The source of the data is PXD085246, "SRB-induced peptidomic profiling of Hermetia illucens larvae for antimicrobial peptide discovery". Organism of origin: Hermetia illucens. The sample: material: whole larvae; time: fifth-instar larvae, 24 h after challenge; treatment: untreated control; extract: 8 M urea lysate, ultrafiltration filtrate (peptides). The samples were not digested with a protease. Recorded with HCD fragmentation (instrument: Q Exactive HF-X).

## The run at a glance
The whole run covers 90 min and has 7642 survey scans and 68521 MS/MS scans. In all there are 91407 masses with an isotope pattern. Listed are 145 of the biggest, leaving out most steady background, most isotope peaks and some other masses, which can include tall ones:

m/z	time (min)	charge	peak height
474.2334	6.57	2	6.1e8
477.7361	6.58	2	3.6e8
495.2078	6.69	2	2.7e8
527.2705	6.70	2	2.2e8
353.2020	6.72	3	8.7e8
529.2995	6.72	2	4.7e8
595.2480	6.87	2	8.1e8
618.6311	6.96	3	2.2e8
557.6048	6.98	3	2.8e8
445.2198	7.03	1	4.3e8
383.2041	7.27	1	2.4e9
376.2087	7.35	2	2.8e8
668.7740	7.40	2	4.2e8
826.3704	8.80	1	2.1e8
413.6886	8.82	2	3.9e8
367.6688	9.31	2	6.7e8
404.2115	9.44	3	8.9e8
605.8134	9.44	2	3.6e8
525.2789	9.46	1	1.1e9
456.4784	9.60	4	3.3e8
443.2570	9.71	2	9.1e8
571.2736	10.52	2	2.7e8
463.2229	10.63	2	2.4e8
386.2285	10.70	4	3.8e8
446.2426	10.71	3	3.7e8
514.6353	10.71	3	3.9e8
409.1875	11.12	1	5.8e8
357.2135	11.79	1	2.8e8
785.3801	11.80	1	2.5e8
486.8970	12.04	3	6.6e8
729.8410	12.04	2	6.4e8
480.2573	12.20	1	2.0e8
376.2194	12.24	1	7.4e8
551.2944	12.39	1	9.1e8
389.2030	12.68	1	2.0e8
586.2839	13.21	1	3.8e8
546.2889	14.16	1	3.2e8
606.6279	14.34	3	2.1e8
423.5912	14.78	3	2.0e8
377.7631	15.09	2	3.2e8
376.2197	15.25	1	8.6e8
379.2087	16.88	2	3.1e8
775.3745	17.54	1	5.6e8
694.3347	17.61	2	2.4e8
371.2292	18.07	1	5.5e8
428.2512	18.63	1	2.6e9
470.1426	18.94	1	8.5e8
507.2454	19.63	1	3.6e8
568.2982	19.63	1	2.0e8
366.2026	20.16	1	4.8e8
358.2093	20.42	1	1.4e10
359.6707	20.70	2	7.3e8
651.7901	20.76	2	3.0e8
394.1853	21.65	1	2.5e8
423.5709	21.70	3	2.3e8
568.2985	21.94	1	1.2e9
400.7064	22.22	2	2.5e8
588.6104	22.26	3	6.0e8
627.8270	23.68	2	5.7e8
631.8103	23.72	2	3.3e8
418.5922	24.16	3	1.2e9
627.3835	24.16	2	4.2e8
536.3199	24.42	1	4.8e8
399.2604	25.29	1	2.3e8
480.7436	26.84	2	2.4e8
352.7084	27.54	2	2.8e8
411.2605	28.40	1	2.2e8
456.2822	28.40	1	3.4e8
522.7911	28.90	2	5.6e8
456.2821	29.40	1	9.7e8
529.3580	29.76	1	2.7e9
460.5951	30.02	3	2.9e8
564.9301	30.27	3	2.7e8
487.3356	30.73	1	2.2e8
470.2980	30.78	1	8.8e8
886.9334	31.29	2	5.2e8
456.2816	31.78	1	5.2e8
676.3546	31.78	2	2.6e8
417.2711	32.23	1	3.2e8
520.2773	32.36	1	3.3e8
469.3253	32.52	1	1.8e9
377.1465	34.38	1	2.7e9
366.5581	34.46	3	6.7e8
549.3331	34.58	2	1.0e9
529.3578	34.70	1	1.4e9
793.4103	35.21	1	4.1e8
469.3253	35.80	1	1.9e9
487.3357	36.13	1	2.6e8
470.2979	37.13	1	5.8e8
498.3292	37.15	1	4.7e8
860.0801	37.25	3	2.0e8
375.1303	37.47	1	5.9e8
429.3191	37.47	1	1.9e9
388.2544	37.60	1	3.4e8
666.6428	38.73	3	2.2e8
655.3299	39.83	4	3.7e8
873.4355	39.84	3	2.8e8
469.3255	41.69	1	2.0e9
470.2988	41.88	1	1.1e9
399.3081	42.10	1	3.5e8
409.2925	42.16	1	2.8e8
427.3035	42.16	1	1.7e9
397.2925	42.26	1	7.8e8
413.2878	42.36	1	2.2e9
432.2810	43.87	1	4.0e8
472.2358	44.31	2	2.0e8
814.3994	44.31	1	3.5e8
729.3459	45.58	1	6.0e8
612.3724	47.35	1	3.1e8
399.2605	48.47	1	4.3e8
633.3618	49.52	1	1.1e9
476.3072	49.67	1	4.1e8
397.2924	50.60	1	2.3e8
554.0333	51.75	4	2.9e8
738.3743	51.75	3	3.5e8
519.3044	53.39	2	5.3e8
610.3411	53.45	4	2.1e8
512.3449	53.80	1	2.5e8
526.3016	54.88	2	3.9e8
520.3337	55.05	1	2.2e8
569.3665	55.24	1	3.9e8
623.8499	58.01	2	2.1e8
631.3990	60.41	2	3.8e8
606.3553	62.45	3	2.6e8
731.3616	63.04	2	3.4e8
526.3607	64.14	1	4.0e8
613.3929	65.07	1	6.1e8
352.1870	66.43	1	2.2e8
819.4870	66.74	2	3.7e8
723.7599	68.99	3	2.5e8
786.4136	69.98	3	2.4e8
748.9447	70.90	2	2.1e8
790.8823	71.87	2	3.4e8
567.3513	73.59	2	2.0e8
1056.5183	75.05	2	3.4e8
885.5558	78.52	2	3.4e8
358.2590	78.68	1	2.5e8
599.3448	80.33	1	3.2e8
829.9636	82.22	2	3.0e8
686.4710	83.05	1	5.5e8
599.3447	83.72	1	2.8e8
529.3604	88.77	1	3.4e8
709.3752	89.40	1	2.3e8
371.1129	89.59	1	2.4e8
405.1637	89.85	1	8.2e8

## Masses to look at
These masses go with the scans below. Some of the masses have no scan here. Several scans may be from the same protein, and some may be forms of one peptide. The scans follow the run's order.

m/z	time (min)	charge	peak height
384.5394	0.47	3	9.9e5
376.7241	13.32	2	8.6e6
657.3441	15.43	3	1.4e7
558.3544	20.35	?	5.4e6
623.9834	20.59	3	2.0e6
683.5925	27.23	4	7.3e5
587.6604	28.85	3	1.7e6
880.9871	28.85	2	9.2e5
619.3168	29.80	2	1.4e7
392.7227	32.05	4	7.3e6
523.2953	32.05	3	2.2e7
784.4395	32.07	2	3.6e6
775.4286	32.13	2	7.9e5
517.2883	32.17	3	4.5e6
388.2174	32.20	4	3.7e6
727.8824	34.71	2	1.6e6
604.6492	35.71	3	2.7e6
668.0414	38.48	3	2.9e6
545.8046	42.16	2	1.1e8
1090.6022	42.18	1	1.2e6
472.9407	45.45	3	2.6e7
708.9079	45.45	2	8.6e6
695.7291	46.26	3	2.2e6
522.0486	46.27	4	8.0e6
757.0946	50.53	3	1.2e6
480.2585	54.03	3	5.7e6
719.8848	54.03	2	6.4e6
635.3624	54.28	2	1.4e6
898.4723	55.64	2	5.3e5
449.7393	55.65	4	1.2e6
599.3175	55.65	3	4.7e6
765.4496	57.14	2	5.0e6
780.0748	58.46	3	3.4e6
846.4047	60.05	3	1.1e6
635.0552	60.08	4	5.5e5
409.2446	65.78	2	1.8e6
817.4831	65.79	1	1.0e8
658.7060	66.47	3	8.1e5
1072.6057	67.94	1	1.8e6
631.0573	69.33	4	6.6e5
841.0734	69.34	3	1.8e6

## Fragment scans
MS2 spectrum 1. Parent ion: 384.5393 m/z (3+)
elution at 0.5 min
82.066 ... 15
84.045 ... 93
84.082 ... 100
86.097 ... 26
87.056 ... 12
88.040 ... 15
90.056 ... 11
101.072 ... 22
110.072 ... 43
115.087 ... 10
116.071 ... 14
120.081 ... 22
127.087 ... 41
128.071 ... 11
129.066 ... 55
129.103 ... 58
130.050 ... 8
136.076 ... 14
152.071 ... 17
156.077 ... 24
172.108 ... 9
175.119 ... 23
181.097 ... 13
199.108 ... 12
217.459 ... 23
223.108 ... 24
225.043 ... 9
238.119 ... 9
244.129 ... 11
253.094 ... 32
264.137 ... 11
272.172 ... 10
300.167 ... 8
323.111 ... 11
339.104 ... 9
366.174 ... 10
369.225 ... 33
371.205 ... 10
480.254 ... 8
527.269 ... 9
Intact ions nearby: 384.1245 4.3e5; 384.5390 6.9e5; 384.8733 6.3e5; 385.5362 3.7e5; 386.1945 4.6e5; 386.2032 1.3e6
Assigned peaks: 175.119 (y1 +R), 272.172 (y2 +P), 369.225 (y3 +P), 527.269 (b4), 264.137 (b4++), 480.254 (y4-NH3), 87.056 (a1), 84.045 (imm(Q-NH3)), 101.072 (imm(Q))
Candidate sequences:
1. NRQQQQPPR [good, 90%]
Protein: DUF243 domain-containing protein (HERILL_LOCUS933, A0A7R8YLK2)

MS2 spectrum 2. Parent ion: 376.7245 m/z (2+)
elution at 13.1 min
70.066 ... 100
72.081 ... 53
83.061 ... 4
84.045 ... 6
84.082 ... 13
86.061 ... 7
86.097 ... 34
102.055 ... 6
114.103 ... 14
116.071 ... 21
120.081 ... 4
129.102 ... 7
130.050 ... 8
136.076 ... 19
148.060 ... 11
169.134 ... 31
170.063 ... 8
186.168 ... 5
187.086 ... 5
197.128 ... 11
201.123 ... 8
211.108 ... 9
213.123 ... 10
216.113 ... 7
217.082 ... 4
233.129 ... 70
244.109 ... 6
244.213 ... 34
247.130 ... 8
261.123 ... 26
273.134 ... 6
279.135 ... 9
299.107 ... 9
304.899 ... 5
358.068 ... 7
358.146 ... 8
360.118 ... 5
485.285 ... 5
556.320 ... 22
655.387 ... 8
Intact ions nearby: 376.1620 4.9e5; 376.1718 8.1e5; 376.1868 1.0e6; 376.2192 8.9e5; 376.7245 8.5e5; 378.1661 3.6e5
Assigned peaks: 116.071 (y1 +P), 485.285 (y4 +VNR), 556.320 (y5 +A), 655.387 (y6 +V), 197.128 (b2 +PV), 169.134 (a2), 70.066 (imm(P)), 72.081 (imm(V))
Candidate sequences:
1. PVAVNRP [tentative, 55%]
2. another sequence or form [tentative, 45%]

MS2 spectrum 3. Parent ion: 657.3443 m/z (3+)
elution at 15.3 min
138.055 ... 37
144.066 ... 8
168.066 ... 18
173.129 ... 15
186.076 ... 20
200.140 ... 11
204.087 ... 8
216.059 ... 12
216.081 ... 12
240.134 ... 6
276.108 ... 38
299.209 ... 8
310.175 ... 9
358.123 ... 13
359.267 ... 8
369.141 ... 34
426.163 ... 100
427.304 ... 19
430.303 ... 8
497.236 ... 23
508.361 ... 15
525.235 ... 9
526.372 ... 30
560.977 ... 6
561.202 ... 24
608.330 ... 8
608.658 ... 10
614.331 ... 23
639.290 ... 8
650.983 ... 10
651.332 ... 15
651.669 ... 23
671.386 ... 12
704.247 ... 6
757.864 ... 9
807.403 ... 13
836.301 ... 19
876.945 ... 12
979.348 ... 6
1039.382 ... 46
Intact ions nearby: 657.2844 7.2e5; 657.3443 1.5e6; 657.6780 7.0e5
Assigned peaks: 757.864 (y13++), 807.403 (y14++ +V), 671.386 (b6), 876.945 (y15-NH3++), 173.129 (a2), 651.332 (precursor-H2O+++), 651.669 (precursor-NH3+++)
Candidate sequences:
1. SIRVTNPNGRLRSQENE [tentative, 60%]
2. another sequence or form [tentative, 40%]
Protein: 60S ribosomal protein L32 (HERILL_LOCUS15353, A0A411NQC4), if the peptide is right

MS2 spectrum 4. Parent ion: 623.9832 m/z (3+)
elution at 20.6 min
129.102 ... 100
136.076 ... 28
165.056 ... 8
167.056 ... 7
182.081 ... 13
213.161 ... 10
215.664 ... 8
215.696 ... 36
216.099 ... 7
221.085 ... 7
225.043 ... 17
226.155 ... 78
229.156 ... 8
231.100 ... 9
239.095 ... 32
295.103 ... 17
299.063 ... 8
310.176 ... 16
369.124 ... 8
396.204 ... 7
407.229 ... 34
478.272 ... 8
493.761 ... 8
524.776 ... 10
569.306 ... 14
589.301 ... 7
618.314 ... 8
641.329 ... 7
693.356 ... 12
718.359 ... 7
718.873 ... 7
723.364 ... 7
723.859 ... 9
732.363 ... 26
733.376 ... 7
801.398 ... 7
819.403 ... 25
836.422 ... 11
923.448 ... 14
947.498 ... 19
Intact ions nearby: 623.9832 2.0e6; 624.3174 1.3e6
Assigned peaks: 182.081 (y1 +Y), 310.176 (y2 +K), 407.229 (y3 +P), 478.272 (y4 +A), 693.356 (y6 +SQ), 923.448 (y8 +TE), 569.306 (b5), 732.363 (b6 +Y), 819.403 (b7 +S), 947.498 (b8 +K), 524.776 (b9++ +T), 589.301 (b10++ +E), 801.398 (b7-H2O), 723.364 (b13-H2O++), 836.422 (b15-NH3++), 618.314 (precursor-NH3+++), 216.099 (internal SQ), 226.155 (internal PK), 231.100 (internal TE), 136.076 (imm(Y))
Candidate sequences:
1. SPIRDYSKTESQAPKY [firm, 99%]
Protein: Uncharacterized protein (HERILL_LOCUS7629, A0A7R8YUH8)

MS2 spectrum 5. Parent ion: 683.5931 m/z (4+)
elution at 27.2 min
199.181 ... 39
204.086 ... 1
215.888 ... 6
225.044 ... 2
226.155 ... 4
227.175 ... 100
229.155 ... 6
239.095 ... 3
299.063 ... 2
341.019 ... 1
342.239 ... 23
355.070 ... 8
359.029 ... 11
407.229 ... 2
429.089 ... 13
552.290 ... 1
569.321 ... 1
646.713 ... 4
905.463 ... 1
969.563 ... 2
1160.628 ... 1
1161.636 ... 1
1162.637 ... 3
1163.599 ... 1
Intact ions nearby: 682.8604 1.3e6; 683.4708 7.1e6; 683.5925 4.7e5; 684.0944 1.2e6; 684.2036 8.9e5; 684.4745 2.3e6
Assigned peaks: 407.229 (y3 +PKY), 552.290 (b5), 204.086 (b4-NH3++)
Candidate sequences:
1. SAQHKFYSPIRDYSKTESQAPKY [tentative, 60%]
2. another sequence or form [tentative, 40%]
Protein: Uncharacterized protein (HERILL_LOCUS7629, A0A7R8YUH8), if the peptide is right

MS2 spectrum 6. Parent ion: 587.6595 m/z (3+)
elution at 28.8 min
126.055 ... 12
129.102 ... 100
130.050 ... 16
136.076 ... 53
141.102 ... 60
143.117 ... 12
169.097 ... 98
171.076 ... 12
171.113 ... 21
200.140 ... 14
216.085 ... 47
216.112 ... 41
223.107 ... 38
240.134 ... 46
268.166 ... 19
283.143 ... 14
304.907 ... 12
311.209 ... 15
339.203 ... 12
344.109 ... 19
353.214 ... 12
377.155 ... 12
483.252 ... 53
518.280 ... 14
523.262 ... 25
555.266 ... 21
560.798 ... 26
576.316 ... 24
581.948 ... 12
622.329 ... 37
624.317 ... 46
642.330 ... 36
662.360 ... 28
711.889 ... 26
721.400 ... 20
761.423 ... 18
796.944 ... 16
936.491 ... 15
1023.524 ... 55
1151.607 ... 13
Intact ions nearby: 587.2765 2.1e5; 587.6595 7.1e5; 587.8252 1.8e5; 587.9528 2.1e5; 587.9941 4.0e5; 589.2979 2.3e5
Assigned peaks: 523.262 (y4), 622.329 (y5 +V), 721.400 (y6 +V), 936.491 (y8 +SQ), 1023.524 (y9 +S), 576.316 (y10++ +K), 662.360 (y12++ +TA), 711.889 (y13++ +V), 761.423 (y14++ +V), 796.944 (y15++ +A), 169.097 (b2 +AP), 240.134 (b3 +A), 339.203 (b4 +V), 141.102 (a2), 311.209 (a4), 143.117 (internal AV-CO), 171.113 (internal AV), 200.140 (internal AK), 268.166 (internal PAV), 136.076 (imm(Y))
Candidate sequences:
1. APAVVTAKSSQVVARNY [firm, 99%]
Protein: Uncharacterized protein (HERILL_LOCUS5710, A0A7R8YUF8)

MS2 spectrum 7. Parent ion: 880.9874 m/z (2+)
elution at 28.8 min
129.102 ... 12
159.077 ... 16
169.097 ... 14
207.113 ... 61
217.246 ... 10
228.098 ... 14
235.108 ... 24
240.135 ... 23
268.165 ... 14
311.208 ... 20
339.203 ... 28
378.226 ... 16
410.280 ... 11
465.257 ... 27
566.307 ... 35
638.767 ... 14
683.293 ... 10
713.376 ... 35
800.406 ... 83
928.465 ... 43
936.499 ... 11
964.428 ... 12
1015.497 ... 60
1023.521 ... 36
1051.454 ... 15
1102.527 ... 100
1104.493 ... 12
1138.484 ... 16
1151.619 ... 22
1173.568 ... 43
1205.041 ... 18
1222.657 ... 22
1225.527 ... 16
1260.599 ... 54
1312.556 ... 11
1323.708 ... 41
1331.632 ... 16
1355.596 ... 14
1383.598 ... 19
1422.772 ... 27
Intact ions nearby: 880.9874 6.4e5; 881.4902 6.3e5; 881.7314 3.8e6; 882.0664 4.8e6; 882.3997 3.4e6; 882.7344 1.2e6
Same neutral mass as scan 6, at another charge and at about the same time. Shared peaks include scan 6's b2, b3, b4, y8 and y9.
Assigned peaks: 936.499 (y8), 1023.521 (y9 +S), 1151.619 (y10 +K), 1222.657 (y11 +A), 1323.708 (y12 +T), 1422.772 (y13 +V), 169.097 (b2 +AP), 240.135 (b3 +A), 339.203 (b4 +V), 311.208 (a4), 268.165 (internal PAV)
Candidate sequences:
1. APAVVTAKSSQVVARNY [firm, 99%]
Protein: Uncharacterized protein (HERILL_LOCUS5710, A0A7R8YUF8)

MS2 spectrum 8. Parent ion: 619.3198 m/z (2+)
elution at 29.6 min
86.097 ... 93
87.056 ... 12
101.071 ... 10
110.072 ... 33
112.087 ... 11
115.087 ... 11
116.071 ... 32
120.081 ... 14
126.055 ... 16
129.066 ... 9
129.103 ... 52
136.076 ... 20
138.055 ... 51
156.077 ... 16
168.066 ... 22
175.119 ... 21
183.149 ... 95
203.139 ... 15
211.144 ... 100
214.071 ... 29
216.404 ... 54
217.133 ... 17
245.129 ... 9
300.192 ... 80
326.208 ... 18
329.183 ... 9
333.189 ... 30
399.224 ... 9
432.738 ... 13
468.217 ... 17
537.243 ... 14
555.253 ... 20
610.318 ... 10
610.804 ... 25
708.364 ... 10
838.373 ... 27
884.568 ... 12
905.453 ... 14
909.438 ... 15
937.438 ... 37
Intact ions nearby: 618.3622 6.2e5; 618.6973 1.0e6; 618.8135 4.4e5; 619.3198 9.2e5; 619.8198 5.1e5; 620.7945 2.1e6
Assigned peaks: 175.119 (y1 +R), 333.189 (y3 +TG), 708.364 (y6 +FVE), 432.738 (y7++ +R), 245.129 (b2 +PF), 905.453 (b7), 217.133 (a2), 610.318 (precursor-H2O++), 610.804 (precursor-NH3++), 112.087 (imm(R-NH3)), 120.081 (imm(F))
Candidate sequences:
1. PFERFVETGR [good, 90%]
Protein: Large ribosomal subunit protein eL14 (HERILL_LOCUS6168, A0A7R8ULR5)

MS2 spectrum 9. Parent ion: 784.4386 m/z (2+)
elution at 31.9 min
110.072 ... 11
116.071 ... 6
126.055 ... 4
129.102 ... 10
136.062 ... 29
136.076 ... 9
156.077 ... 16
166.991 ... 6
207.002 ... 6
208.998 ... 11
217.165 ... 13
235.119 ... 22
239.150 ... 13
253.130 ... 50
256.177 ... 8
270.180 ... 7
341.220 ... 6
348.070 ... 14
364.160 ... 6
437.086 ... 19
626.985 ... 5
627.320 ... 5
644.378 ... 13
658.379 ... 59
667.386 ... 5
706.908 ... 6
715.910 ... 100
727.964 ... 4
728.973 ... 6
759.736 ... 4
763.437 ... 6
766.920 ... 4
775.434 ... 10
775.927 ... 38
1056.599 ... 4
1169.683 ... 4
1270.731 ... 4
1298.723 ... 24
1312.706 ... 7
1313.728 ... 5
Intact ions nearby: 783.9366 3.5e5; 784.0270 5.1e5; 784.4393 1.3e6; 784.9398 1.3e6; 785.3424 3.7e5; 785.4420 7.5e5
Assigned peaks: 156.077 (y1 +H), 253.130 (y2 +P), 1312.706 (y11), 256.177 (b2 +VR), 658.379 (b11++), 706.908 (b12++ +P), 235.119 (y2-H2O), 364.160 (y3-H2O), 239.150 (b2-NH3), 1056.599 (b9-NH3), 1169.683 (b10-NH3), 1298.723 (b11-NH3), 775.434 (precursor-H2O++), 775.927 (precursor-NH3++), 110.072 (imm(H)), 136.076 (imm(Y))
Candidate sequences:
1. VRQLSRLGYLEPH [good, 90%]
Protein: Isochorismatase domain-containing protein 1 (HERILL_LOCUS6976, A0A7R8YVQ9)

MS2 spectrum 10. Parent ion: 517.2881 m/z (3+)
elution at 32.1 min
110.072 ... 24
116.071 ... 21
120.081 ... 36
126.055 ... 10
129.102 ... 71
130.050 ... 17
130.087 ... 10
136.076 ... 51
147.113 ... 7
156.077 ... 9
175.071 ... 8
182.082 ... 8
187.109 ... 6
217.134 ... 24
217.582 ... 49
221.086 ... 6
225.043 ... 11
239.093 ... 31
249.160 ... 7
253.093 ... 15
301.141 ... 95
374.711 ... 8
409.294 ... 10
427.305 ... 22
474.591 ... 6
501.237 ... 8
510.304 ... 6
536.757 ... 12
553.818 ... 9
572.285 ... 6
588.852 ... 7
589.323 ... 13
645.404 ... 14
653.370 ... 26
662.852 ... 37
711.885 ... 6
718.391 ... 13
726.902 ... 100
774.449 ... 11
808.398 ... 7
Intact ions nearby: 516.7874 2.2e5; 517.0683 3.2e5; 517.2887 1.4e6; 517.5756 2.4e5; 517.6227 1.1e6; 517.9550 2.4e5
Assigned peaks: 147.113 (y1 +K), 645.404 (y6), 774.449 (y7 +E), 588.852 (y10++ +RFV), 653.370 (y11++ +E), 726.902 (y12++ +F), 129.102 (y1-H2O), 130.087 (y1-NH3), 718.391 (y12-NH3++), 217.134 (a2), 120.081 (imm(F))
Candidate sequences:
1. PFERFVETGRIAK [firm, 99%]
Protein: Large ribosomal subunit protein eL14 (HERILL_LOCUS6168, A0A7R8ULR5)

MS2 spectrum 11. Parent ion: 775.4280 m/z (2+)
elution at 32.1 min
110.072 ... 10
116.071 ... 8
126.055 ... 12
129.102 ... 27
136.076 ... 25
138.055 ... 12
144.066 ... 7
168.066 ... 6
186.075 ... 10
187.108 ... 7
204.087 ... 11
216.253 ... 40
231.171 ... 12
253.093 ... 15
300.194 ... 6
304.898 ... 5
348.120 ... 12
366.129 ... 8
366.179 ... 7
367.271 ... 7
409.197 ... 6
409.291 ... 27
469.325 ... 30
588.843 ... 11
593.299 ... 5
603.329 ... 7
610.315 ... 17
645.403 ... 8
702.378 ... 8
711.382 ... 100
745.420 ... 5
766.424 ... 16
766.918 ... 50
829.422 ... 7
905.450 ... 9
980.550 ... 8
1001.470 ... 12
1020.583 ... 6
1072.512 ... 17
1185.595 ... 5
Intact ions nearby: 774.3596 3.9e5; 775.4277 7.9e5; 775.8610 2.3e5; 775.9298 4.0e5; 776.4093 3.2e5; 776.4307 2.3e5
Against scan 8, the neutral mass is about 312.22 Da heavier. Recurring here: scan 8's b7. Shifted by that mass, divided by the ion's charge: that scan's y3 to 645.403 (y6 here), y6 to 1020.583 (y9 here), y7++ to 588.843 (y10++ here).
Assigned peaks: 645.403 (y6), 1020.583 (y9 +FVE), 588.843 (y10++ +R), 905.450 (b7), 610.315 (b10++ +TGR), 702.378 (b12++ +IA), 129.102 (y1-H2O), 469.325 (y4-H2O), 766.424 (precursor-H2O++), 766.918 (precursor-NH3++)
Candidate sequences:
1. PFERFVETGRIAK [good, 90%]
Protein: Large ribosomal subunit protein eL14 (HERILL_LOCUS6168, A0A7R8ULR5)

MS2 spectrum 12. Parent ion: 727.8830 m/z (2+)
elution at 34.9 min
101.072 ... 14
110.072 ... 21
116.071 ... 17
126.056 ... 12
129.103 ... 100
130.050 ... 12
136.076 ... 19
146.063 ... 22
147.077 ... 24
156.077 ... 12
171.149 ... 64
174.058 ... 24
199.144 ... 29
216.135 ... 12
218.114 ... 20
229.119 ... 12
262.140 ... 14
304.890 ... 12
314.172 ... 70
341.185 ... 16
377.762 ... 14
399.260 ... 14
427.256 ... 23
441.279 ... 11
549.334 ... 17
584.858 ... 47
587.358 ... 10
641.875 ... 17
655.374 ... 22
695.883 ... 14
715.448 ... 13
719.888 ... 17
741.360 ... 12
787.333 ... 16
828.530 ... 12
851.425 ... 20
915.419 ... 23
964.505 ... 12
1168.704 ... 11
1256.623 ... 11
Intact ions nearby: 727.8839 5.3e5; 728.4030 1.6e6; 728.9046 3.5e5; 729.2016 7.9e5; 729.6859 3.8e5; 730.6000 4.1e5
Assigned peaks: 262.140 (y2 +KD), 787.333 (y6), 915.419 (y7 +K), 1256.623 (y10 +DLI), 199.144 (b2 +VV), 314.172 (b3 +D), 427.256 (b4 +L), 851.425 (y7-CH4SO), 171.149 (a2), 399.260 (a4), 695.883 (precursor-CH4SO++), 101.072 (imm(Q)), 136.076 (imm(Y))
Candidate sequences:
1. VVDLIKYM(ox)QSKD [firm, 99%]
Protein: Glyceraldehyde-3-phosphate dehydrogenase (HERILL_LOCUS2364, A0A411NQF0)

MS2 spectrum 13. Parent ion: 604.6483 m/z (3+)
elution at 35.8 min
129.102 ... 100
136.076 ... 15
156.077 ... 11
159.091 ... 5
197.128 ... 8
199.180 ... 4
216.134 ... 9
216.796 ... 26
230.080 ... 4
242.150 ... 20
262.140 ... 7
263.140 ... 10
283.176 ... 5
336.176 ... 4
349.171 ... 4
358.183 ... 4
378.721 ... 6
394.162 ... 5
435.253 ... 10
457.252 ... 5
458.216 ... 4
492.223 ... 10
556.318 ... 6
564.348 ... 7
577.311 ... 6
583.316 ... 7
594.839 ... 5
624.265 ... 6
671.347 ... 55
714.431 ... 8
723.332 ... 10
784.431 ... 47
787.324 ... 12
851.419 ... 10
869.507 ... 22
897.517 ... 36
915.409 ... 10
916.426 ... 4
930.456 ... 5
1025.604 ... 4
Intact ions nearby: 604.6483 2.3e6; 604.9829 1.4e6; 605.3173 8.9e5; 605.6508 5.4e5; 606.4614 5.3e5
Relative to scan 12, this peptide measures about 357.17 Da heavier. Shared peaks include scan 12's y2 and y6. Moved by the same mass: scan 12's b2 to 556.318 (b5 here), b3 to 671.347 (b6 here), b4 to 784.431 (b7 here).
Assigned peaks: 262.140 (y2 +KD), 349.171 (y3 +S), 624.265 (y5 +M(ox)Q), 787.324 (y6 +Y), 394.162 (y6++), 458.216 (y7++ +K), 358.183 (b3 +SNR), 457.252 (b4 +V), 556.318 (b5 +V), 671.347 (b6 +D), 336.176 (b6++), 784.431 (b7 +L), 897.517 (b8 +I), 1025.604 (b9 +K), 594.839 (b10++ +Y), 723.332 (y6-CH4SO), 851.419 (y7-CH4SO), 583.316 (precursor-CH4SO+++), 216.134 (internal SK), 136.076 (imm(Y))
Candidate sequences:
1. SNRVVDLIKYM(ox)QSKD [firm, 99%]
Protein: Glyceraldehyde-3-phosphate dehydrogenase (HERILL_LOCUS2364, A0A411NQF0)

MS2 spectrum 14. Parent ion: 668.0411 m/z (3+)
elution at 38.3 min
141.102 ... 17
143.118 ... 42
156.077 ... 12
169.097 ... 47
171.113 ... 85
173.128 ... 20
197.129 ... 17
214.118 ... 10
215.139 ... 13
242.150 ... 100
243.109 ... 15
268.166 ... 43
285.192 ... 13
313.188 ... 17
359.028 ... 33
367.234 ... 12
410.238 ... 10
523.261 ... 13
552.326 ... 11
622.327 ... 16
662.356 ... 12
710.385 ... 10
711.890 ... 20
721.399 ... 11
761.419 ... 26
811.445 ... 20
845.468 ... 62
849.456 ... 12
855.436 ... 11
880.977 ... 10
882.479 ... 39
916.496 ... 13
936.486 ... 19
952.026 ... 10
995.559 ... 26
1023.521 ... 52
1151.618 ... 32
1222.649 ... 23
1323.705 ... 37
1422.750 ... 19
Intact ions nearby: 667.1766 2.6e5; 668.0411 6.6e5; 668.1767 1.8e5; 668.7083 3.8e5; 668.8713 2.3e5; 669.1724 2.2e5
Relative to scan 7, this peptide measures about 241.14 Da heavier. The peaks in common include that scan's y8, y9, y10, y11, y12 and y13. Shifted by that mass: that scan's b2 to 410.238 (b5 here).
Assigned peaks: 523.261 (y4), 622.327 (y5 +V), 721.399 (y6 +V), 849.456 (y7 +Q), 936.486 (y8 +S), 1023.521 (y9 +S), 1151.618 (y10 +K), 1222.649 (y11 +A), 1323.705 (y12 +T), 662.356 (y12++), 1422.750 (y13 +V), 711.890 (y13++), 761.419 (y14++ +V), 845.468 (y16++ +PA), 880.977 (y17++ +A), 916.496 (y18++ +A), 952.026 (y19++ +A), 171.113 (b2 +VA), 242.150 (b3 +A), 313.188 (b4 +A), 410.238 (b5 +P), 143.118 (a2), 285.192 (a4), 141.102 (internal AP-CO), 169.097 (internal AP), 214.118 (internal AAA), 268.166 (internal PAV), 367.234 (internal PAVV)
Candidate sequences:
1. VAAAPAVVTAKSSQVVARNY [firm, 99%]
Protein: Uncharacterized protein (HERILL_LOCUS5710, A0A7R8YUF8)

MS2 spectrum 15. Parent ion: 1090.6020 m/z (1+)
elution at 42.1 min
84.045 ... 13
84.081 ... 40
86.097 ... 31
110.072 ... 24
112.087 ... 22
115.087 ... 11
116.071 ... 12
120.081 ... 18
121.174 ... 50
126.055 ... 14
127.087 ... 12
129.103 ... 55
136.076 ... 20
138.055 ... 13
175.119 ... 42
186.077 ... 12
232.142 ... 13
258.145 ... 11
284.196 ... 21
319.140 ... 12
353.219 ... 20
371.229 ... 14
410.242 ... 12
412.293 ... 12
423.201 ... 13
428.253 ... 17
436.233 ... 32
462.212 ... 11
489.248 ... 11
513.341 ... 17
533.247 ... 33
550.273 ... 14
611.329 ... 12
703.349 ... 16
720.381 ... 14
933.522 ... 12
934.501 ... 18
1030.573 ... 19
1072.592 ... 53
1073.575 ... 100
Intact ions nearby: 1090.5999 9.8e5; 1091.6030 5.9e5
Assigned peaks: 175.119 (y1 +R), 232.142 (y2 +G), 436.233 (y4 +GF), 550.273 (y5 +N), 720.381 (y7 +GI), 258.145 (b2 +(ac)-SK), 371.229 (b3 +I), 428.253 (b4 +G), 533.247 (y5-NH3), 703.349 (y7-NH3), 1072.592 (precursor-H2O), 1073.575 (precursor-NH3), 284.196 (internal IGI), 319.140 (internal NGF), 412.293 (internal KIGI), 84.081 (imm(K-NH3)), 86.097 (imm(L/I)), 112.087 (imm(R-NH3)), 120.081 (imm(F))
Candidate sequences:
1. (ac)-SKIGINGFGR [firm, 98%]
Protein: Glyceraldehyde-3-phosphate dehydrogenase (HERILL_LOCUS2364, A0A411NQF0)

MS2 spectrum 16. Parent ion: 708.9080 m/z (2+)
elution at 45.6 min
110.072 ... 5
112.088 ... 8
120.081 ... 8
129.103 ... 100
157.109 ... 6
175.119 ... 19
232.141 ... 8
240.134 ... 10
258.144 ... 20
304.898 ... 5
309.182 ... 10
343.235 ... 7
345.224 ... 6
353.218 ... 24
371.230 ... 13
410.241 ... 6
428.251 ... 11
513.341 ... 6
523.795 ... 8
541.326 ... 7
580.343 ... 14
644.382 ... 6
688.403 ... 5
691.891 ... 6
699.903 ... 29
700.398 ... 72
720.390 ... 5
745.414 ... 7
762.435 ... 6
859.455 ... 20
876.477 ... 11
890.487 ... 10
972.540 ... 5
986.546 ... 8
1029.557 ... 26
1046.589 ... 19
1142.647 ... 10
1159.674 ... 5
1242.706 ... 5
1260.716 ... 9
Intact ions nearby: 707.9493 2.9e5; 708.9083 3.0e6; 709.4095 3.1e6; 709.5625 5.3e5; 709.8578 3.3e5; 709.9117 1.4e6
Against scan 15, the neutral mass is about 326.21 Da heavier. Recurring here: scan 15's b2, b3, b4, y1 and y2. Shifted by that mass: that scan's y4 to 762.435 (y7 here), y5 to 876.477 (y8 here), y7 to 1046.589 (y10 here).
Assigned peaks: 175.119 (y1 +R), 232.141 (y2 +G), 345.224 (y3 +I), 353.218 (y6++ +FGR), 762.435 (y7 +G), 876.477 (y8 +N), 1046.589 (y10 +GI), 523.795 (y10++), 1159.674 (y11 +I), 580.343 (y11++), 644.382 (y12++ +K), 258.144 (b2 +(ac)-SK), 371.230 (b3 +I), 428.251 (b4 +G), 541.326 (b5 +I), 859.455 (b8 +NGF), 1242.706 (b12), 157.109 (y1-H2O), 688.403 (y6-NH3), 745.414 (y7-NH3), 972.540 (y9-NH3), 1029.557 (y10-NH3), 1142.647 (y11-NH3), 240.134 (b2-H2O), 410.241 (b4-H2O), 343.235 (a3), 513.341 (a5), 699.903 (precursor-H2O++), 700.398 (precursor-NH3++), 112.088 (imm(R-NH3)), 120.081 (imm(F))
Candidate sequences:
1. (ac)-SKIGINGFGRIGR [firm, 99%]
Protein: Glyceraldehyde-3-phosphate dehydrogenase (HERILL_LOCUS2364, A0A411NQF0)

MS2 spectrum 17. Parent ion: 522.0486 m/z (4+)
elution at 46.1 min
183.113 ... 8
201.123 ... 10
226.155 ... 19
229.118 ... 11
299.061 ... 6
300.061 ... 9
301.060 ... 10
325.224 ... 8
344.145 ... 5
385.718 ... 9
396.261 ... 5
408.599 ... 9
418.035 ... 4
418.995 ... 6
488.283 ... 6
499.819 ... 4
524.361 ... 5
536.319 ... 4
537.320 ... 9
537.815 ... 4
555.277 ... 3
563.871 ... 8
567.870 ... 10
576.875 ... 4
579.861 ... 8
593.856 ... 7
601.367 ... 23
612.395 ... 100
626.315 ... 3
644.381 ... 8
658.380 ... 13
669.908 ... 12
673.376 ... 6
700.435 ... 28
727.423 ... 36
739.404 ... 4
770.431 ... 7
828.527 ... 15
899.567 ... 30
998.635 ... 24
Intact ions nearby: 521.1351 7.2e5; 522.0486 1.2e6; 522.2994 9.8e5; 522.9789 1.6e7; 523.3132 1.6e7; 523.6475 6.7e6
Compared with scan 9, this peptide measures about 517.30 Da heavier. Recurring here: that scan's b11++. Shifted by that mass: that scan's y1 to 673.376 (y5 here), y2 to 770.431 (y6 here).
Assigned peaks: 536.319 (y4), 673.376 (y5 +H), 770.431 (y6 +P), 385.718 (y6++), 593.856 (b10++), 658.380 (b11++ +E)
Candidate sequences:
1. VRQLSRLGYLEPHRTLF [good, 90%]
Protein: Isochorismatase domain-containing protein 1 (HERILL_LOCUS6976, A0A7R8YVQ9)
Probable second peptide in the scan: LDDPKVAKVLRLEA, 3+, precursor 522.98. Ions: 229.118 (b2), 344.145 (b3), 488.283 (y4), 601.367 (y5), 700.435 (y6), 828.527 (y7), 899.567 (y8), 998.635 (y9)

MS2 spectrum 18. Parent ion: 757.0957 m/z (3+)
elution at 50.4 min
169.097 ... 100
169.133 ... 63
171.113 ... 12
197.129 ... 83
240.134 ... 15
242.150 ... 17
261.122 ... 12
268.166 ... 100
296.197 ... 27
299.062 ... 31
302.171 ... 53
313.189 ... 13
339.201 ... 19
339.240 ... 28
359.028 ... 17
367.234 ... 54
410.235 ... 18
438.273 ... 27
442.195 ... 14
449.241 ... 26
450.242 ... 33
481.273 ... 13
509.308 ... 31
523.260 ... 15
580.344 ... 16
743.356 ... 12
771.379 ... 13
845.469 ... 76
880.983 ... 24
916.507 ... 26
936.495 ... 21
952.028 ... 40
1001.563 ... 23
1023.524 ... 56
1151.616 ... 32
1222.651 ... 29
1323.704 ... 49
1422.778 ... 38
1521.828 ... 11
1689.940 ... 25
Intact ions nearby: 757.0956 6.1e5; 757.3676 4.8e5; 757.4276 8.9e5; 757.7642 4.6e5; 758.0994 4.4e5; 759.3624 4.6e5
Relative to scan 14, the neutral mass is about 267.16 Da heavier. Shared peaks include scan 14's y10, y11, y12, y13, y16++, y17++, y18++ and y19++. Shifted by that mass: that scan's b2 to 438.273 (b5 here), b3 to 509.308 (b6 here), b4 to 580.344 (b7 here).
Assigned peaks: 523.260 (y4), 936.495 (y8), 1023.524 (y9 +S), 1151.616 (y10 +K), 1222.651 (y11 +A), 1323.704 (y12 +T), 1422.778 (y13 +V), 1521.828 (y14 +V), 1689.940 (y16 +PA), 845.469 (y16++), 880.983 (y17++ +A), 916.507 (y18++ +A), 952.028 (y19++ +A), 1001.563 (y20++ +V), 169.097 (b2 +AP), 268.166 (b3 +V), 367.234 (b4 +V), 438.273 (b5 +A), 509.308 (b6 +A), 580.344 (b7 +A), 339.240 (a4), 169.133 (internal PV-CO), 171.113 (internal VA), 197.129 (internal PV), 240.134 (internal AAP), 242.150 (internal VAA), 296.197 (internal PVV), 313.189 (internal VAAA), 339.201 (internal APAV)
Candidate sequences:
1. APVVAAAPAVVTAKSSQVVARNY [firm, 99%]
Protein: Uncharacterized protein (HERILL_LOCUS5710, A0A7R8YUF8)

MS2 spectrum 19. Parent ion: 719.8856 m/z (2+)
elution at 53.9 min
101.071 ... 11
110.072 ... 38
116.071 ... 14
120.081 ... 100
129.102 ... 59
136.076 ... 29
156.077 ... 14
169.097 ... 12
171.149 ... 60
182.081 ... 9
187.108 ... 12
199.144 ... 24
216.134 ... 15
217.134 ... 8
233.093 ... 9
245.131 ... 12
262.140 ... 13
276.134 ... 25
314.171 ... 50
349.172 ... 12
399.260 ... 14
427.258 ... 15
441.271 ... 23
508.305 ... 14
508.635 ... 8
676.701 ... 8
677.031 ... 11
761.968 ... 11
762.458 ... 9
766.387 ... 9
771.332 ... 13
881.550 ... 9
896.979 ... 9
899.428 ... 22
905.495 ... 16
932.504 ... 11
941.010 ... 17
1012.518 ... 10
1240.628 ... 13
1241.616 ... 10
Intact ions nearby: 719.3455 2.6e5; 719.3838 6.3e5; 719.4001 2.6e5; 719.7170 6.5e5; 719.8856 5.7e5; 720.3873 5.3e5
Against scan 12, the neutral mass is about 15.99 Da lighter. Shared peaks include scan 12's b2, b3, b4 and y2. Shifted by that mass: scan 12's y6 to 771.332, y7 to 899.428, y10 to 1240.628.
Assigned peaks: 262.140 (y2 +KD), 349.172 (y3 +S), 771.332 (y6 +YMQ), 899.428 (y7 +K), 1012.518 (y8 +I), 1240.628 (y10 +DL), 199.144 (b2 +VV), 314.171 (b3 +D), 427.258 (b4 +L), 171.149 (a2), 399.260 (a4), 441.271 (internal VDLI), 101.071 (imm(Q)), 136.076 (imm(Y))
Candidate sequences:
1. VVDLIKYMQSKD [firm, 99%]
Protein: Glyceraldehyde-3-phosphate dehydrogenase (HERILL_LOCUS2364, A0A411NQF0)

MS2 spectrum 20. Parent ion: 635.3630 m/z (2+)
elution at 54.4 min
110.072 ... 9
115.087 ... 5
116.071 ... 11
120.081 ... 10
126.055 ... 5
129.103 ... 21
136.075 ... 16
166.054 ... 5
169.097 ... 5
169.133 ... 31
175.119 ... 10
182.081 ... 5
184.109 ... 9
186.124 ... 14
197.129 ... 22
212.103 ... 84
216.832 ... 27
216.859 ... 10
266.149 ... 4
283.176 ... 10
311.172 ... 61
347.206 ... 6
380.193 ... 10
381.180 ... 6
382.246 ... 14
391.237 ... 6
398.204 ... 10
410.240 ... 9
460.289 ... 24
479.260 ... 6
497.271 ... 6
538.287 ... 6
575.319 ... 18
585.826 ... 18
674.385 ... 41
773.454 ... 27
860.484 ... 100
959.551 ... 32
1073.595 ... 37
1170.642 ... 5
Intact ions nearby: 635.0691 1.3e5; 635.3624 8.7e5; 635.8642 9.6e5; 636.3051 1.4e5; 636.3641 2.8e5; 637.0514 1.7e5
Assigned peaks: 175.119 (y1 +R), 347.206 (y3 +TA), 460.289 (y4 +L), 575.319 (y5 +D), 674.385 (y6 +V), 773.454 (y7 +V), 860.484 (y8 +S), 959.551 (y9 +V), 1073.595 (y10 +N), 1170.642 (y11 +P), 585.826 (y11++), 197.129 (b2 +VP), 311.172 (b3 +N), 410.240 (b4 +V), 497.271 (b5 +S), 479.260 (b5-H2O), 169.133 (a2), 283.176 (a3), 382.246 (a4), 184.109 (internal PN-CO), 212.103 (internal PN), 398.204 (internal PNVS)
Candidate sequences:
1. VPNVSVVDLTAR [firm, 99%]
Protein: Glyceraldehyde-3-phosphate dehydrogenase (HERILL_LOCUS2364, A0A411NQF0)

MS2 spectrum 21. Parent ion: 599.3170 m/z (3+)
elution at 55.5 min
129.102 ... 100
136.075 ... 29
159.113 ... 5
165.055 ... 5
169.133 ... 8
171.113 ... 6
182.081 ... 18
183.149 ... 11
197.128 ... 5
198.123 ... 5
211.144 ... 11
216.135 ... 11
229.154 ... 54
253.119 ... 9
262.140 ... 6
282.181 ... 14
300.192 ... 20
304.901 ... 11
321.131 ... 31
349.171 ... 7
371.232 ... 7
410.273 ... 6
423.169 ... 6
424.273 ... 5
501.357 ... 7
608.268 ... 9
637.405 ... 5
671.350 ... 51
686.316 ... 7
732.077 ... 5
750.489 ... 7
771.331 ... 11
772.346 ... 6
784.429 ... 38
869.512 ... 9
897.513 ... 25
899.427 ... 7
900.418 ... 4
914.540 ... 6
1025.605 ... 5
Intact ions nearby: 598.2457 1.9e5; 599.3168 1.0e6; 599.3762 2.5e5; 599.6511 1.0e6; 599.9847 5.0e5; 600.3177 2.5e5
Relative to scan 13, the neutral mass is about 15.99 Da lighter. The peaks in common include that scan's b6, b7, b8, b9, y2 and y3. Shifted by that mass: that scan's y5 to 608.268, y6 to 771.331.
Assigned peaks: 262.140 (y2 +KD), 349.171 (y3 +S), 608.268 (y5 +MQ), 771.331 (y6 +Y), 899.427 (y7 +K), 671.350 (b6), 784.429 (b7 +L), 897.513 (b8 +I), 1025.605 (b9 +K), 423.169 (internal YMQ), 136.075 (imm(Y))
Candidate sequences:
1. SNRVVDLIKYMQSKD [firm, 99%]
Protein: Glyceraldehyde-3-phosphate dehydrogenase (HERILL_LOCUS2364, A0A411NQF0)

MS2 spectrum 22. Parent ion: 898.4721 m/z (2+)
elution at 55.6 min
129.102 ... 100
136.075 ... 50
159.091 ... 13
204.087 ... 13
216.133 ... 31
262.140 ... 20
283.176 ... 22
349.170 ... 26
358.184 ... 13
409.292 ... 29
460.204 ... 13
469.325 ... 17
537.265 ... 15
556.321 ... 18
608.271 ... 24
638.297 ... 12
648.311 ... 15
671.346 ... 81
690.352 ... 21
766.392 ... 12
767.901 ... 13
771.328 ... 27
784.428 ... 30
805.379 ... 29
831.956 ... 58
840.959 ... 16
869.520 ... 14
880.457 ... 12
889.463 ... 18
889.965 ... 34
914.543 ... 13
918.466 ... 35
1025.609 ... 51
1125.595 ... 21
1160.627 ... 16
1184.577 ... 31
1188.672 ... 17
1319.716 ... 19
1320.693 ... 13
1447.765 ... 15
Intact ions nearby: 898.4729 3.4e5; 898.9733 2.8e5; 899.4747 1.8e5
Same neutral mass as scan 21, in a different charge state and at about the same time. The peaks in common include that scan's b6, b7, b9, y2, y3, y5 and y6.
Assigned peaks: 262.140 (y2 +KD), 349.170 (y3 +S), 608.271 (y5 +MQ), 771.328 (y6 +Y), 1125.595 (y9 +LIK), 358.184 (b3 +SNR), 556.321 (b5 +VV), 671.346 (b6 +D), 784.428 (b7 +L), 1025.609 (b9 +IK), 1188.672 (b10 +Y), 1319.716 (b11 +M), 1447.765 (b12 +Q), 767.901 (b13++ +S), 831.956 (b14++ +K), 460.204 (y4-NH3), 889.463 (precursor-H2O++), 889.965 (precursor-NH3++), 216.133 (internal SK), 136.075 (imm(Y))
Candidate sequences:
1. SNRVVDLIKYMQSKD [firm, 99%]
Protein: Glyceraldehyde-3-phosphate dehydrogenase (HERILL_LOCUS2364, A0A411NQF0)

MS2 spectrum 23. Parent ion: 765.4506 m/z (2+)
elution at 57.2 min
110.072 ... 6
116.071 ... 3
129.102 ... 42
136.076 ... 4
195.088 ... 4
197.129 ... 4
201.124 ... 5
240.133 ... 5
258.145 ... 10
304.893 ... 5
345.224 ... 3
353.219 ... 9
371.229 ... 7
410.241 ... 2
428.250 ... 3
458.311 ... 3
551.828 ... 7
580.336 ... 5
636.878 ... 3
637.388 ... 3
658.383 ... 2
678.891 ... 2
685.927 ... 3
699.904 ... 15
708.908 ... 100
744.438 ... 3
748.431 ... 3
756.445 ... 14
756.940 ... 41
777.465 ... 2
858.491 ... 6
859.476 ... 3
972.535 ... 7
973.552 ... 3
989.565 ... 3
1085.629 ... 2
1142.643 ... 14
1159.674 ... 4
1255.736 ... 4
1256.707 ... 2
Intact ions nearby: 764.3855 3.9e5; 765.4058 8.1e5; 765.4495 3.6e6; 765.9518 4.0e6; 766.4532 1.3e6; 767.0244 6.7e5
Against scan 16, the neutral mass is about 113.09 Da heavier. The peaks in common include scan 16's b2, b3 and b4. Moved by the same mass, divided by the ion's charge: scan 16's y2 to 345.224 (y3 here), y3 to 458.311 (y4 here), y8 to 989.565 (y9 here), y10 to 1159.674 (y11 here), y10++ to 580.336 (y11++ here).
Assigned peaks: 345.224 (y3 +GRL), 458.311 (y4 +I), 989.565 (y9), 551.828 (y10++ +I), 1159.674 (y11 +G), 580.336 (y11++), 636.878 (y12++ +I), 258.145 (b2 +(ac)-SK), 371.229 (b3 +I), 428.250 (b4 +G), 859.476 (b8), 699.904 (b13++), 858.491 (y8-NH3), 972.535 (y9-NH3), 1085.629 (y10-NH3), 1142.643 (y11-NH3), 1255.736 (y12-NH3), 240.133 (b2-H2O), 353.219 (b3-H2O), 410.241 (b4-H2O), 756.445 (precursor-H2O++), 756.940 (precursor-NH3++)
Candidate sequences:
1. (ac)-SKIGINGFGRIGRL [firm, 99%]
Protein: Glyceraldehyde-3-phosphate dehydrogenase (HERILL_LOCUS2364, A0A411NQF0)

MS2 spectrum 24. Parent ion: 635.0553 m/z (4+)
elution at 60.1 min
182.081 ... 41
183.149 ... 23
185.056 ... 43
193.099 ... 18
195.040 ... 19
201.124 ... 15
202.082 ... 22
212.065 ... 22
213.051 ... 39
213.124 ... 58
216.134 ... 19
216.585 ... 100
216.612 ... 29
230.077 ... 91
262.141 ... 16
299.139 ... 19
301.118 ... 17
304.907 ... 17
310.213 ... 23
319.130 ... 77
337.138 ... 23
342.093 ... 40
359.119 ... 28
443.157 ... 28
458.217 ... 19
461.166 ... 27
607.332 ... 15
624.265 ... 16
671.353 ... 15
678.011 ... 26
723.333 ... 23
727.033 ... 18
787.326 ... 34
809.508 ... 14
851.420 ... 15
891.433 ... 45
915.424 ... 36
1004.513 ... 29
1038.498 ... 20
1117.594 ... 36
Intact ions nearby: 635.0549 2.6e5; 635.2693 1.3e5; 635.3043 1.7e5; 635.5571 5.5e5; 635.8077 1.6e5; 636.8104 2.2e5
Relative to scan 13, the neutral mass is about 725.27 Da heavier. The peaks in common include that scan's y2, y5, y6 and y7++.
Assigned peaks: 262.141 (y2 +KD), 624.265 (y5 +M(ox)QS), 787.326 (y6 +Y), 915.424 (y7 +K), 458.217 (y7++), 678.011 (y17+++), 727.033 (y18+++ +F), 230.077 (b2 +DN), 359.119 (b3 +E), 723.333 (y6-CH4SO), 851.420 (y7-CH4SO), 212.065 (b2-H2O), 213.051 (b2-NH3), 342.093 (b3-NH3), 202.082 (a2)
Candidate sequences:
1. DNEFGYSNRVVDLIKYM(ox)QSKD [good, 90%]
Protein: Glyceraldehyde-3-phosphate dehydrogenase (HERILL_LOCUS2364, A0A411NQF0)

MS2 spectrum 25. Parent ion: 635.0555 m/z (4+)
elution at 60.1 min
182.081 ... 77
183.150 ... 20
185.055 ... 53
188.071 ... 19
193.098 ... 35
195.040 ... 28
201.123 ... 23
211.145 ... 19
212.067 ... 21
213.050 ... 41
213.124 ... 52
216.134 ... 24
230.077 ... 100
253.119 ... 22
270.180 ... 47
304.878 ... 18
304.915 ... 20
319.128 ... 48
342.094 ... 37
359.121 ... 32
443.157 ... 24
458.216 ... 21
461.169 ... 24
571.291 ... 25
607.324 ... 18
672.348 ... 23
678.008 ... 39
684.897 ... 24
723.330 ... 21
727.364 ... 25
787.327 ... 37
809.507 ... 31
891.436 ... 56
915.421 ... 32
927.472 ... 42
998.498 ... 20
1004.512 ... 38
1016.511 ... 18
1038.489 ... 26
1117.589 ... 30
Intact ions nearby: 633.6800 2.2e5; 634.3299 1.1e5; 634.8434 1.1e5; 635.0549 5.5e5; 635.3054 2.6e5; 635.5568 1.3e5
The same precursor as scan 24 and at about the same time. Recurring here: that scan's b2, b3, y6, y7, y7++ and y17+++.
Assigned peaks: 787.327 (y6), 915.421 (y7 +K), 458.216 (y7++), 1016.511 (y17++), 678.008 (y17+++), 230.077 (b2 +DN), 359.121 (b3 +E), 723.330 (y6-CH4SO), 212.067 (b2-H2O), 213.050 (b2-NH3), 342.094 (b3-NH3)
Candidate sequences:
1. DNEFGYSNRVVDLIKYM(ox)QSKD [good, 90%]
Protein: Glyceraldehyde-3-phosphate dehydrogenase (HERILL_LOCUS2364, A0A411NQF0)

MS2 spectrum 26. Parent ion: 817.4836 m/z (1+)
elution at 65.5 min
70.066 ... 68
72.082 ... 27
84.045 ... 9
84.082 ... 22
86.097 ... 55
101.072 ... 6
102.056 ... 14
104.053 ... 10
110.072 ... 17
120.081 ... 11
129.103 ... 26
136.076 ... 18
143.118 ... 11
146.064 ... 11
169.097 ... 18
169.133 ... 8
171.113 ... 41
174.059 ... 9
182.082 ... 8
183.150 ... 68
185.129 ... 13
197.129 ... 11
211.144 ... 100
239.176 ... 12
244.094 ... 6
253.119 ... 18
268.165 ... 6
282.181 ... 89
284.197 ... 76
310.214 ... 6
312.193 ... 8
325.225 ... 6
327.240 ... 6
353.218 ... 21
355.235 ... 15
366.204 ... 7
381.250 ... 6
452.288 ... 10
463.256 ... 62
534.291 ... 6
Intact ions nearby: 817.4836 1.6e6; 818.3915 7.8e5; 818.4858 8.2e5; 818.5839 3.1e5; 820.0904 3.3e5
Assigned peaks: 182.082 (y1 +Y), 253.119 (y2 +A), 366.204 (y3 +I), 463.256 (y4 +P), 534.291 (y5 +A), 171.113 (b2 +GI), 284.197 (b3 +I), 355.235 (b4 +A), 452.288 (b5 +P), 143.118 (a2), 327.240 (a4), 169.097 (internal AP), 183.150 (internal PI-CO), 185.129 (internal IA), 211.144 (internal PI), 282.181 (internal IAP), 353.218 (internal APIA), 70.066 (imm(P)), 86.097 (imm(L/I)), 136.076 (imm(Y))
Candidate sequences:
1. GIIAPIAY [good, 95%]
Protein: Uncharacterized protein (HERILL_LOCUS5710, A0A7R8YUF8)

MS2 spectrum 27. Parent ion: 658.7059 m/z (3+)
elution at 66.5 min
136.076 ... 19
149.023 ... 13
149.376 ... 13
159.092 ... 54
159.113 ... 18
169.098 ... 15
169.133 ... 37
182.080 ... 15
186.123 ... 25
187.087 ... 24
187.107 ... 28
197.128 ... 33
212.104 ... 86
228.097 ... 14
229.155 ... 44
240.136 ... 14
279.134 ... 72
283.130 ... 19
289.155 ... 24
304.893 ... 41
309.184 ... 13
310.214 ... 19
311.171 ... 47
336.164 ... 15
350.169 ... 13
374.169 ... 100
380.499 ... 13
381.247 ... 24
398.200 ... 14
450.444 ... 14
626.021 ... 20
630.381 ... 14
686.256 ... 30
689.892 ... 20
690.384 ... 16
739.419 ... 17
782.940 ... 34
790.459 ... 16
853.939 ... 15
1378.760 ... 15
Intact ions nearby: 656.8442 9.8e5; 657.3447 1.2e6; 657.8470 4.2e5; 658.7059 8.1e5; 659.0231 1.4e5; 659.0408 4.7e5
Relative to scan 20, the neutral mass is about 704.38 Da heavier. The peaks in common include scan 20's b2 and b3. Moved by the same mass: scan 20's y6 to 1378.760 (y13 here).
Assigned peaks: 182.080 (y1 +Y), 283.130 (y2 +T), 1378.760 (y13), 689.892 (y13++), 739.419 (y14++ +V), 782.940 (y15++ +S), 197.128 (b2 +VP), 311.171 (b3 +N), 169.133 (a2), 398.200 (internal PNVS), 136.076 (imm(Y))
Candidate sequences:
1. VPNVSVVDLTARLGKAATY [good, 90%]
Protein: Glyceraldehyde-3-phosphate dehydrogenase (HERILL_LOCUS2364, A0A411NQF0)

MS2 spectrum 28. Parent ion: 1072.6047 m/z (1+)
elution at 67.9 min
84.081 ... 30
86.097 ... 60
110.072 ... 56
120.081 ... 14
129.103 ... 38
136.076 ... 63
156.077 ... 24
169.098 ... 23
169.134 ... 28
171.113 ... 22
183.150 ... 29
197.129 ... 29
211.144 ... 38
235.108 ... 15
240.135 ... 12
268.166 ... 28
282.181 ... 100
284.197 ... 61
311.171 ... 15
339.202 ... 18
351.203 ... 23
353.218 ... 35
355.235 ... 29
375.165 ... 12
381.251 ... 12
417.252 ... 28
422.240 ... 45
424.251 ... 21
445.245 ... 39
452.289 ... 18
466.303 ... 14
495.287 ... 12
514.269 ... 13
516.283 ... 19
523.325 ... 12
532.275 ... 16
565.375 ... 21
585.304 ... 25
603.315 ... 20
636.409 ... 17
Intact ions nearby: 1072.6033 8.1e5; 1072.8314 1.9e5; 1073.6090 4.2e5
Assigned peaks: 169.098 (b2 +AP), 282.181 (b3 +L), 353.218 (b4 +A), 516.283 (b5 +Y), 603.315 (b6 +S), 171.113 (y2-H2O), 284.197 (y3-H2O), 381.251 (y4-H2O), 585.304 (b6-H2O), 445.245 (internal PLAY), 532.275 (internal PLAYS), 86.097 (imm(L/I)), 136.076 (imm(Y))
Candidate sequences:
1. APLAYSAPIVA [tentative, 40%]
2. PLAYSAPVLAA [speculative, 35%]
3. APLAYSAPVLA [speculative, 15%]
4. another sequence or form [speculative, 10%]

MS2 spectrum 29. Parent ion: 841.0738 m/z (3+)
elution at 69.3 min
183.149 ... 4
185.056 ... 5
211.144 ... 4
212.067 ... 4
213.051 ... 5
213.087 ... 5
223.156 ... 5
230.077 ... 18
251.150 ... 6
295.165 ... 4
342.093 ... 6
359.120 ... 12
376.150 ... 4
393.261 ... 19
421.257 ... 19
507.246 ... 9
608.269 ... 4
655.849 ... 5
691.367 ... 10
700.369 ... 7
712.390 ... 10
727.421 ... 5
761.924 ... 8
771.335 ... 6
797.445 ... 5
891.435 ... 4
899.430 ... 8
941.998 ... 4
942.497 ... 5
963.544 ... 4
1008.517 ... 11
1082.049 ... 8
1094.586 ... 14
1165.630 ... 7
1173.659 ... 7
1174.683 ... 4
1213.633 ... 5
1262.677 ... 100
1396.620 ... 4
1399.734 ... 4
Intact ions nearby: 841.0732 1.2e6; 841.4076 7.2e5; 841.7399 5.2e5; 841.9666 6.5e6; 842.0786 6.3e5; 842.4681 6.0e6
Against scan 24, the neutral mass is about 15.99 Da lighter. Shared peaks include that scan's b2 and b3. Shifted by that mass: that scan's y5 to 608.269, y6 to 771.335, y7 to 899.430.
Assigned peaks: 608.269 (y5), 771.335 (y6 +Y), 899.430 (y7 +K), 1008.517 (y17++), 1082.049 (y18++ +F), 230.077 (b2 +DN), 359.120 (b3 +E), 1396.620 (b12), 212.067 (b2-H2O), 213.051 (b2-NH3), 342.093 (b3-NH3)
Candidate sequences:
1. DNEFGYSNRVVDLIKYMQSKD [good, 90%]
Protein: Glyceraldehyde-3-phosphate dehydrogenase (HERILL_LOCUS2364, A0A411NQF0)

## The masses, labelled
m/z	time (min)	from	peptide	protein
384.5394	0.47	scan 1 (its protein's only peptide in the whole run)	NRQQQQPPR	DUF243 domain-containing protein (A0A7R8YLK2) (rests on one peptide)
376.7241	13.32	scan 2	PVAVNRP (uncertain)	-
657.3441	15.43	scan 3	SIRVTNPNGRLRSQENE (uncertain)	60S ribosomal protein L32 (A0A411NQC4), if the peptide is right
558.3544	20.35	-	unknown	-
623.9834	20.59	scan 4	SPIRDYSKTESQAPKY	Uncharacterized protein (A0A7R8YUH8)
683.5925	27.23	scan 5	SAQHKFYSPIRDYSKTESQAPKY (uncertain)	Uncharacterized protein (A0A7R8YUH8), if the peptide is right
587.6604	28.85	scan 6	APAVVTAKSSQVVARNY	Uncharacterized protein (A0A7R8YUF8)
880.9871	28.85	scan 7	APAVVTAKSSQVVARNY	Uncharacterized protein (A0A7R8YUF8)
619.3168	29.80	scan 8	PFERFVETGR	Large ribosomal subunit protein eL14 (A0A7R8ULR5)
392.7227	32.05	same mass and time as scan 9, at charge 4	VRQLSRLGYLEPH	Isochorismatase domain-containing protein 1 (A0A7R8YVQ9)
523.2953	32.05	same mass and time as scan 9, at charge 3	VRQLSRLGYLEPH	Isochorismatase domain-containing protein 1 (A0A7R8YVQ9)
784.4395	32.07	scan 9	VRQLSRLGYLEPH	Isochorismatase domain-containing protein 1 (A0A7R8YVQ9)
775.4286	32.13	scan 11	PFERFVETGRIAK	Large ribosomal subunit protein eL14 (A0A7R8ULR5)
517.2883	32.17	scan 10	PFERFVETGRIAK	Large ribosomal subunit protein eL14 (A0A7R8ULR5)
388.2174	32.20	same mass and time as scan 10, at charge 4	PFERFVETGRIAK	Large ribosomal subunit protein eL14 (A0A7R8ULR5)
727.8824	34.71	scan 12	VVDLIKYM(ox)QSKD	Glyceraldehyde-3-phosphate dehydrogenase (A0A411NQF0)
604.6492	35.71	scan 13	SNRVVDLIKYM(ox)QSKD	Glyceraldehyde-3-phosphate dehydrogenase (A0A411NQF0)
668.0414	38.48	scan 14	VAAAPAVVTAKSSQVVARNY	Uncharacterized protein (A0A7R8YUF8)
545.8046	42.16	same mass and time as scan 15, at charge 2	(ac)-SKIGINGFGR	Glyceraldehyde-3-phosphate dehydrogenase (A0A411NQF0)
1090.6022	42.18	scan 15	(ac)-SKIGINGFGR	Glyceraldehyde-3-phosphate dehydrogenase (A0A411NQF0)
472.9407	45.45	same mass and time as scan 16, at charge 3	(ac)-SKIGINGFGRIGR	Glyceraldehyde-3-phosphate dehydrogenase (A0A411NQF0)
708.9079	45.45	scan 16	(ac)-SKIGINGFGRIGR	Glyceraldehyde-3-phosphate dehydrogenase (A0A411NQF0)
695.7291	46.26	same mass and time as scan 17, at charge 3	VRQLSRLGYLEPHRTLF	Isochorismatase domain-containing protein 1 (A0A7R8YVQ9)
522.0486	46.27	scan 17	VRQLSRLGYLEPHRTLF	Isochorismatase domain-containing protein 1 (A0A7R8YVQ9)
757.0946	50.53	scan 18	APVVAAAPAVVTAKSSQVVARNY	Uncharacterized protein (A0A7R8YUF8)
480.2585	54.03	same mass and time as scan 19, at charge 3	VVDLIKYMQSKD	Glyceraldehyde-3-phosphate dehydrogenase (A0A411NQF0)
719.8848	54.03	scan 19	VVDLIKYMQSKD	Glyceraldehyde-3-phosphate dehydrogenase (A0A411NQF0)
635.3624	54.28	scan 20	VPNVSVVDLTAR	Glyceraldehyde-3-phosphate dehydrogenase (A0A411NQF0)
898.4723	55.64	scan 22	SNRVVDLIKYMQSKD	Glyceraldehyde-3-phosphate dehydrogenase (A0A411NQF0)
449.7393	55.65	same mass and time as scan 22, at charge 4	SNRVVDLIKYMQSKD	Glyceraldehyde-3-phosphate dehydrogenase (A0A411NQF0)
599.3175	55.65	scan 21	SNRVVDLIKYMQSKD	Glyceraldehyde-3-phosphate dehydrogenase (A0A411NQF0)
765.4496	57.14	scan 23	(ac)-SKIGINGFGRIGRL	Glyceraldehyde-3-phosphate dehydrogenase (A0A411NQF0)
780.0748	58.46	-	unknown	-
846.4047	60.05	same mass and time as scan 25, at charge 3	DNEFGYSNRVVDLIKYM(ox)QSKD	Glyceraldehyde-3-phosphate dehydrogenase (A0A411NQF0)
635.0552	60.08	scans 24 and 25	DNEFGYSNRVVDLIKYM(ox)QSKD	Glyceraldehyde-3-phosphate dehydrogenase (A0A411NQF0)
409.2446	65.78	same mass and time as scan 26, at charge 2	GIIAPIAY	Uncharacterized protein (A0A7R8YUF8)
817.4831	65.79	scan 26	GIIAPIAY	Uncharacterized protein (A0A7R8YUF8)
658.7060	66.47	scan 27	VPNVSVVDLTARLGKAATY	Glyceraldehyde-3-phosphate dehydrogenase (A0A411NQF0)
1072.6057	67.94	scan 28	APLAYSAPIVA (only a guess)	-
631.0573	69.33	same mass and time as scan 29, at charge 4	DNEFGYSNRVVDLIKYMQSKD	Glyceraldehyde-3-phosphate dehydrogenase (A0A411NQF0)
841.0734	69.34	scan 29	DNEFGYSNRVVDLIKYMQSKD	Glyceraldehyde-3-phosphate dehydrogenase (A0A411NQF0)

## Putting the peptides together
- Scans 6, 7, 14, 18 and 26: 4 peptides of Uncharacterized protein (HERILL_LOCUS5710, A0A7R8YUF8). These scans cover residues 20-27 and 63-85 of its 139 residues.
- Scans 8, 10 and 11: 2 peptides of Large ribosomal subunit protein eL14 (HERILL_LOCUS6168, A0A7R8ULR5). These scans cover residues 2-14 of its 163 residues.
- Scans 9 and 17: 2 peptides of Isochorismatase domain-containing protein 1 (HERILL_LOCUS6976, A0A7R8YVQ9). These scans cover residues 2-18 of its 199 residues.
- Scans 12, 13, 15, 16, 19, 20, 21, 22, 23, 24, 25, 27 and 29: 8 peptides of Glyceraldehyde-3-phosphate dehydrogenase (HERILL_LOCUS2364, A0A411NQF0). These scans cover residues 2-15, 234-252 and 312-332 of its 332 residues.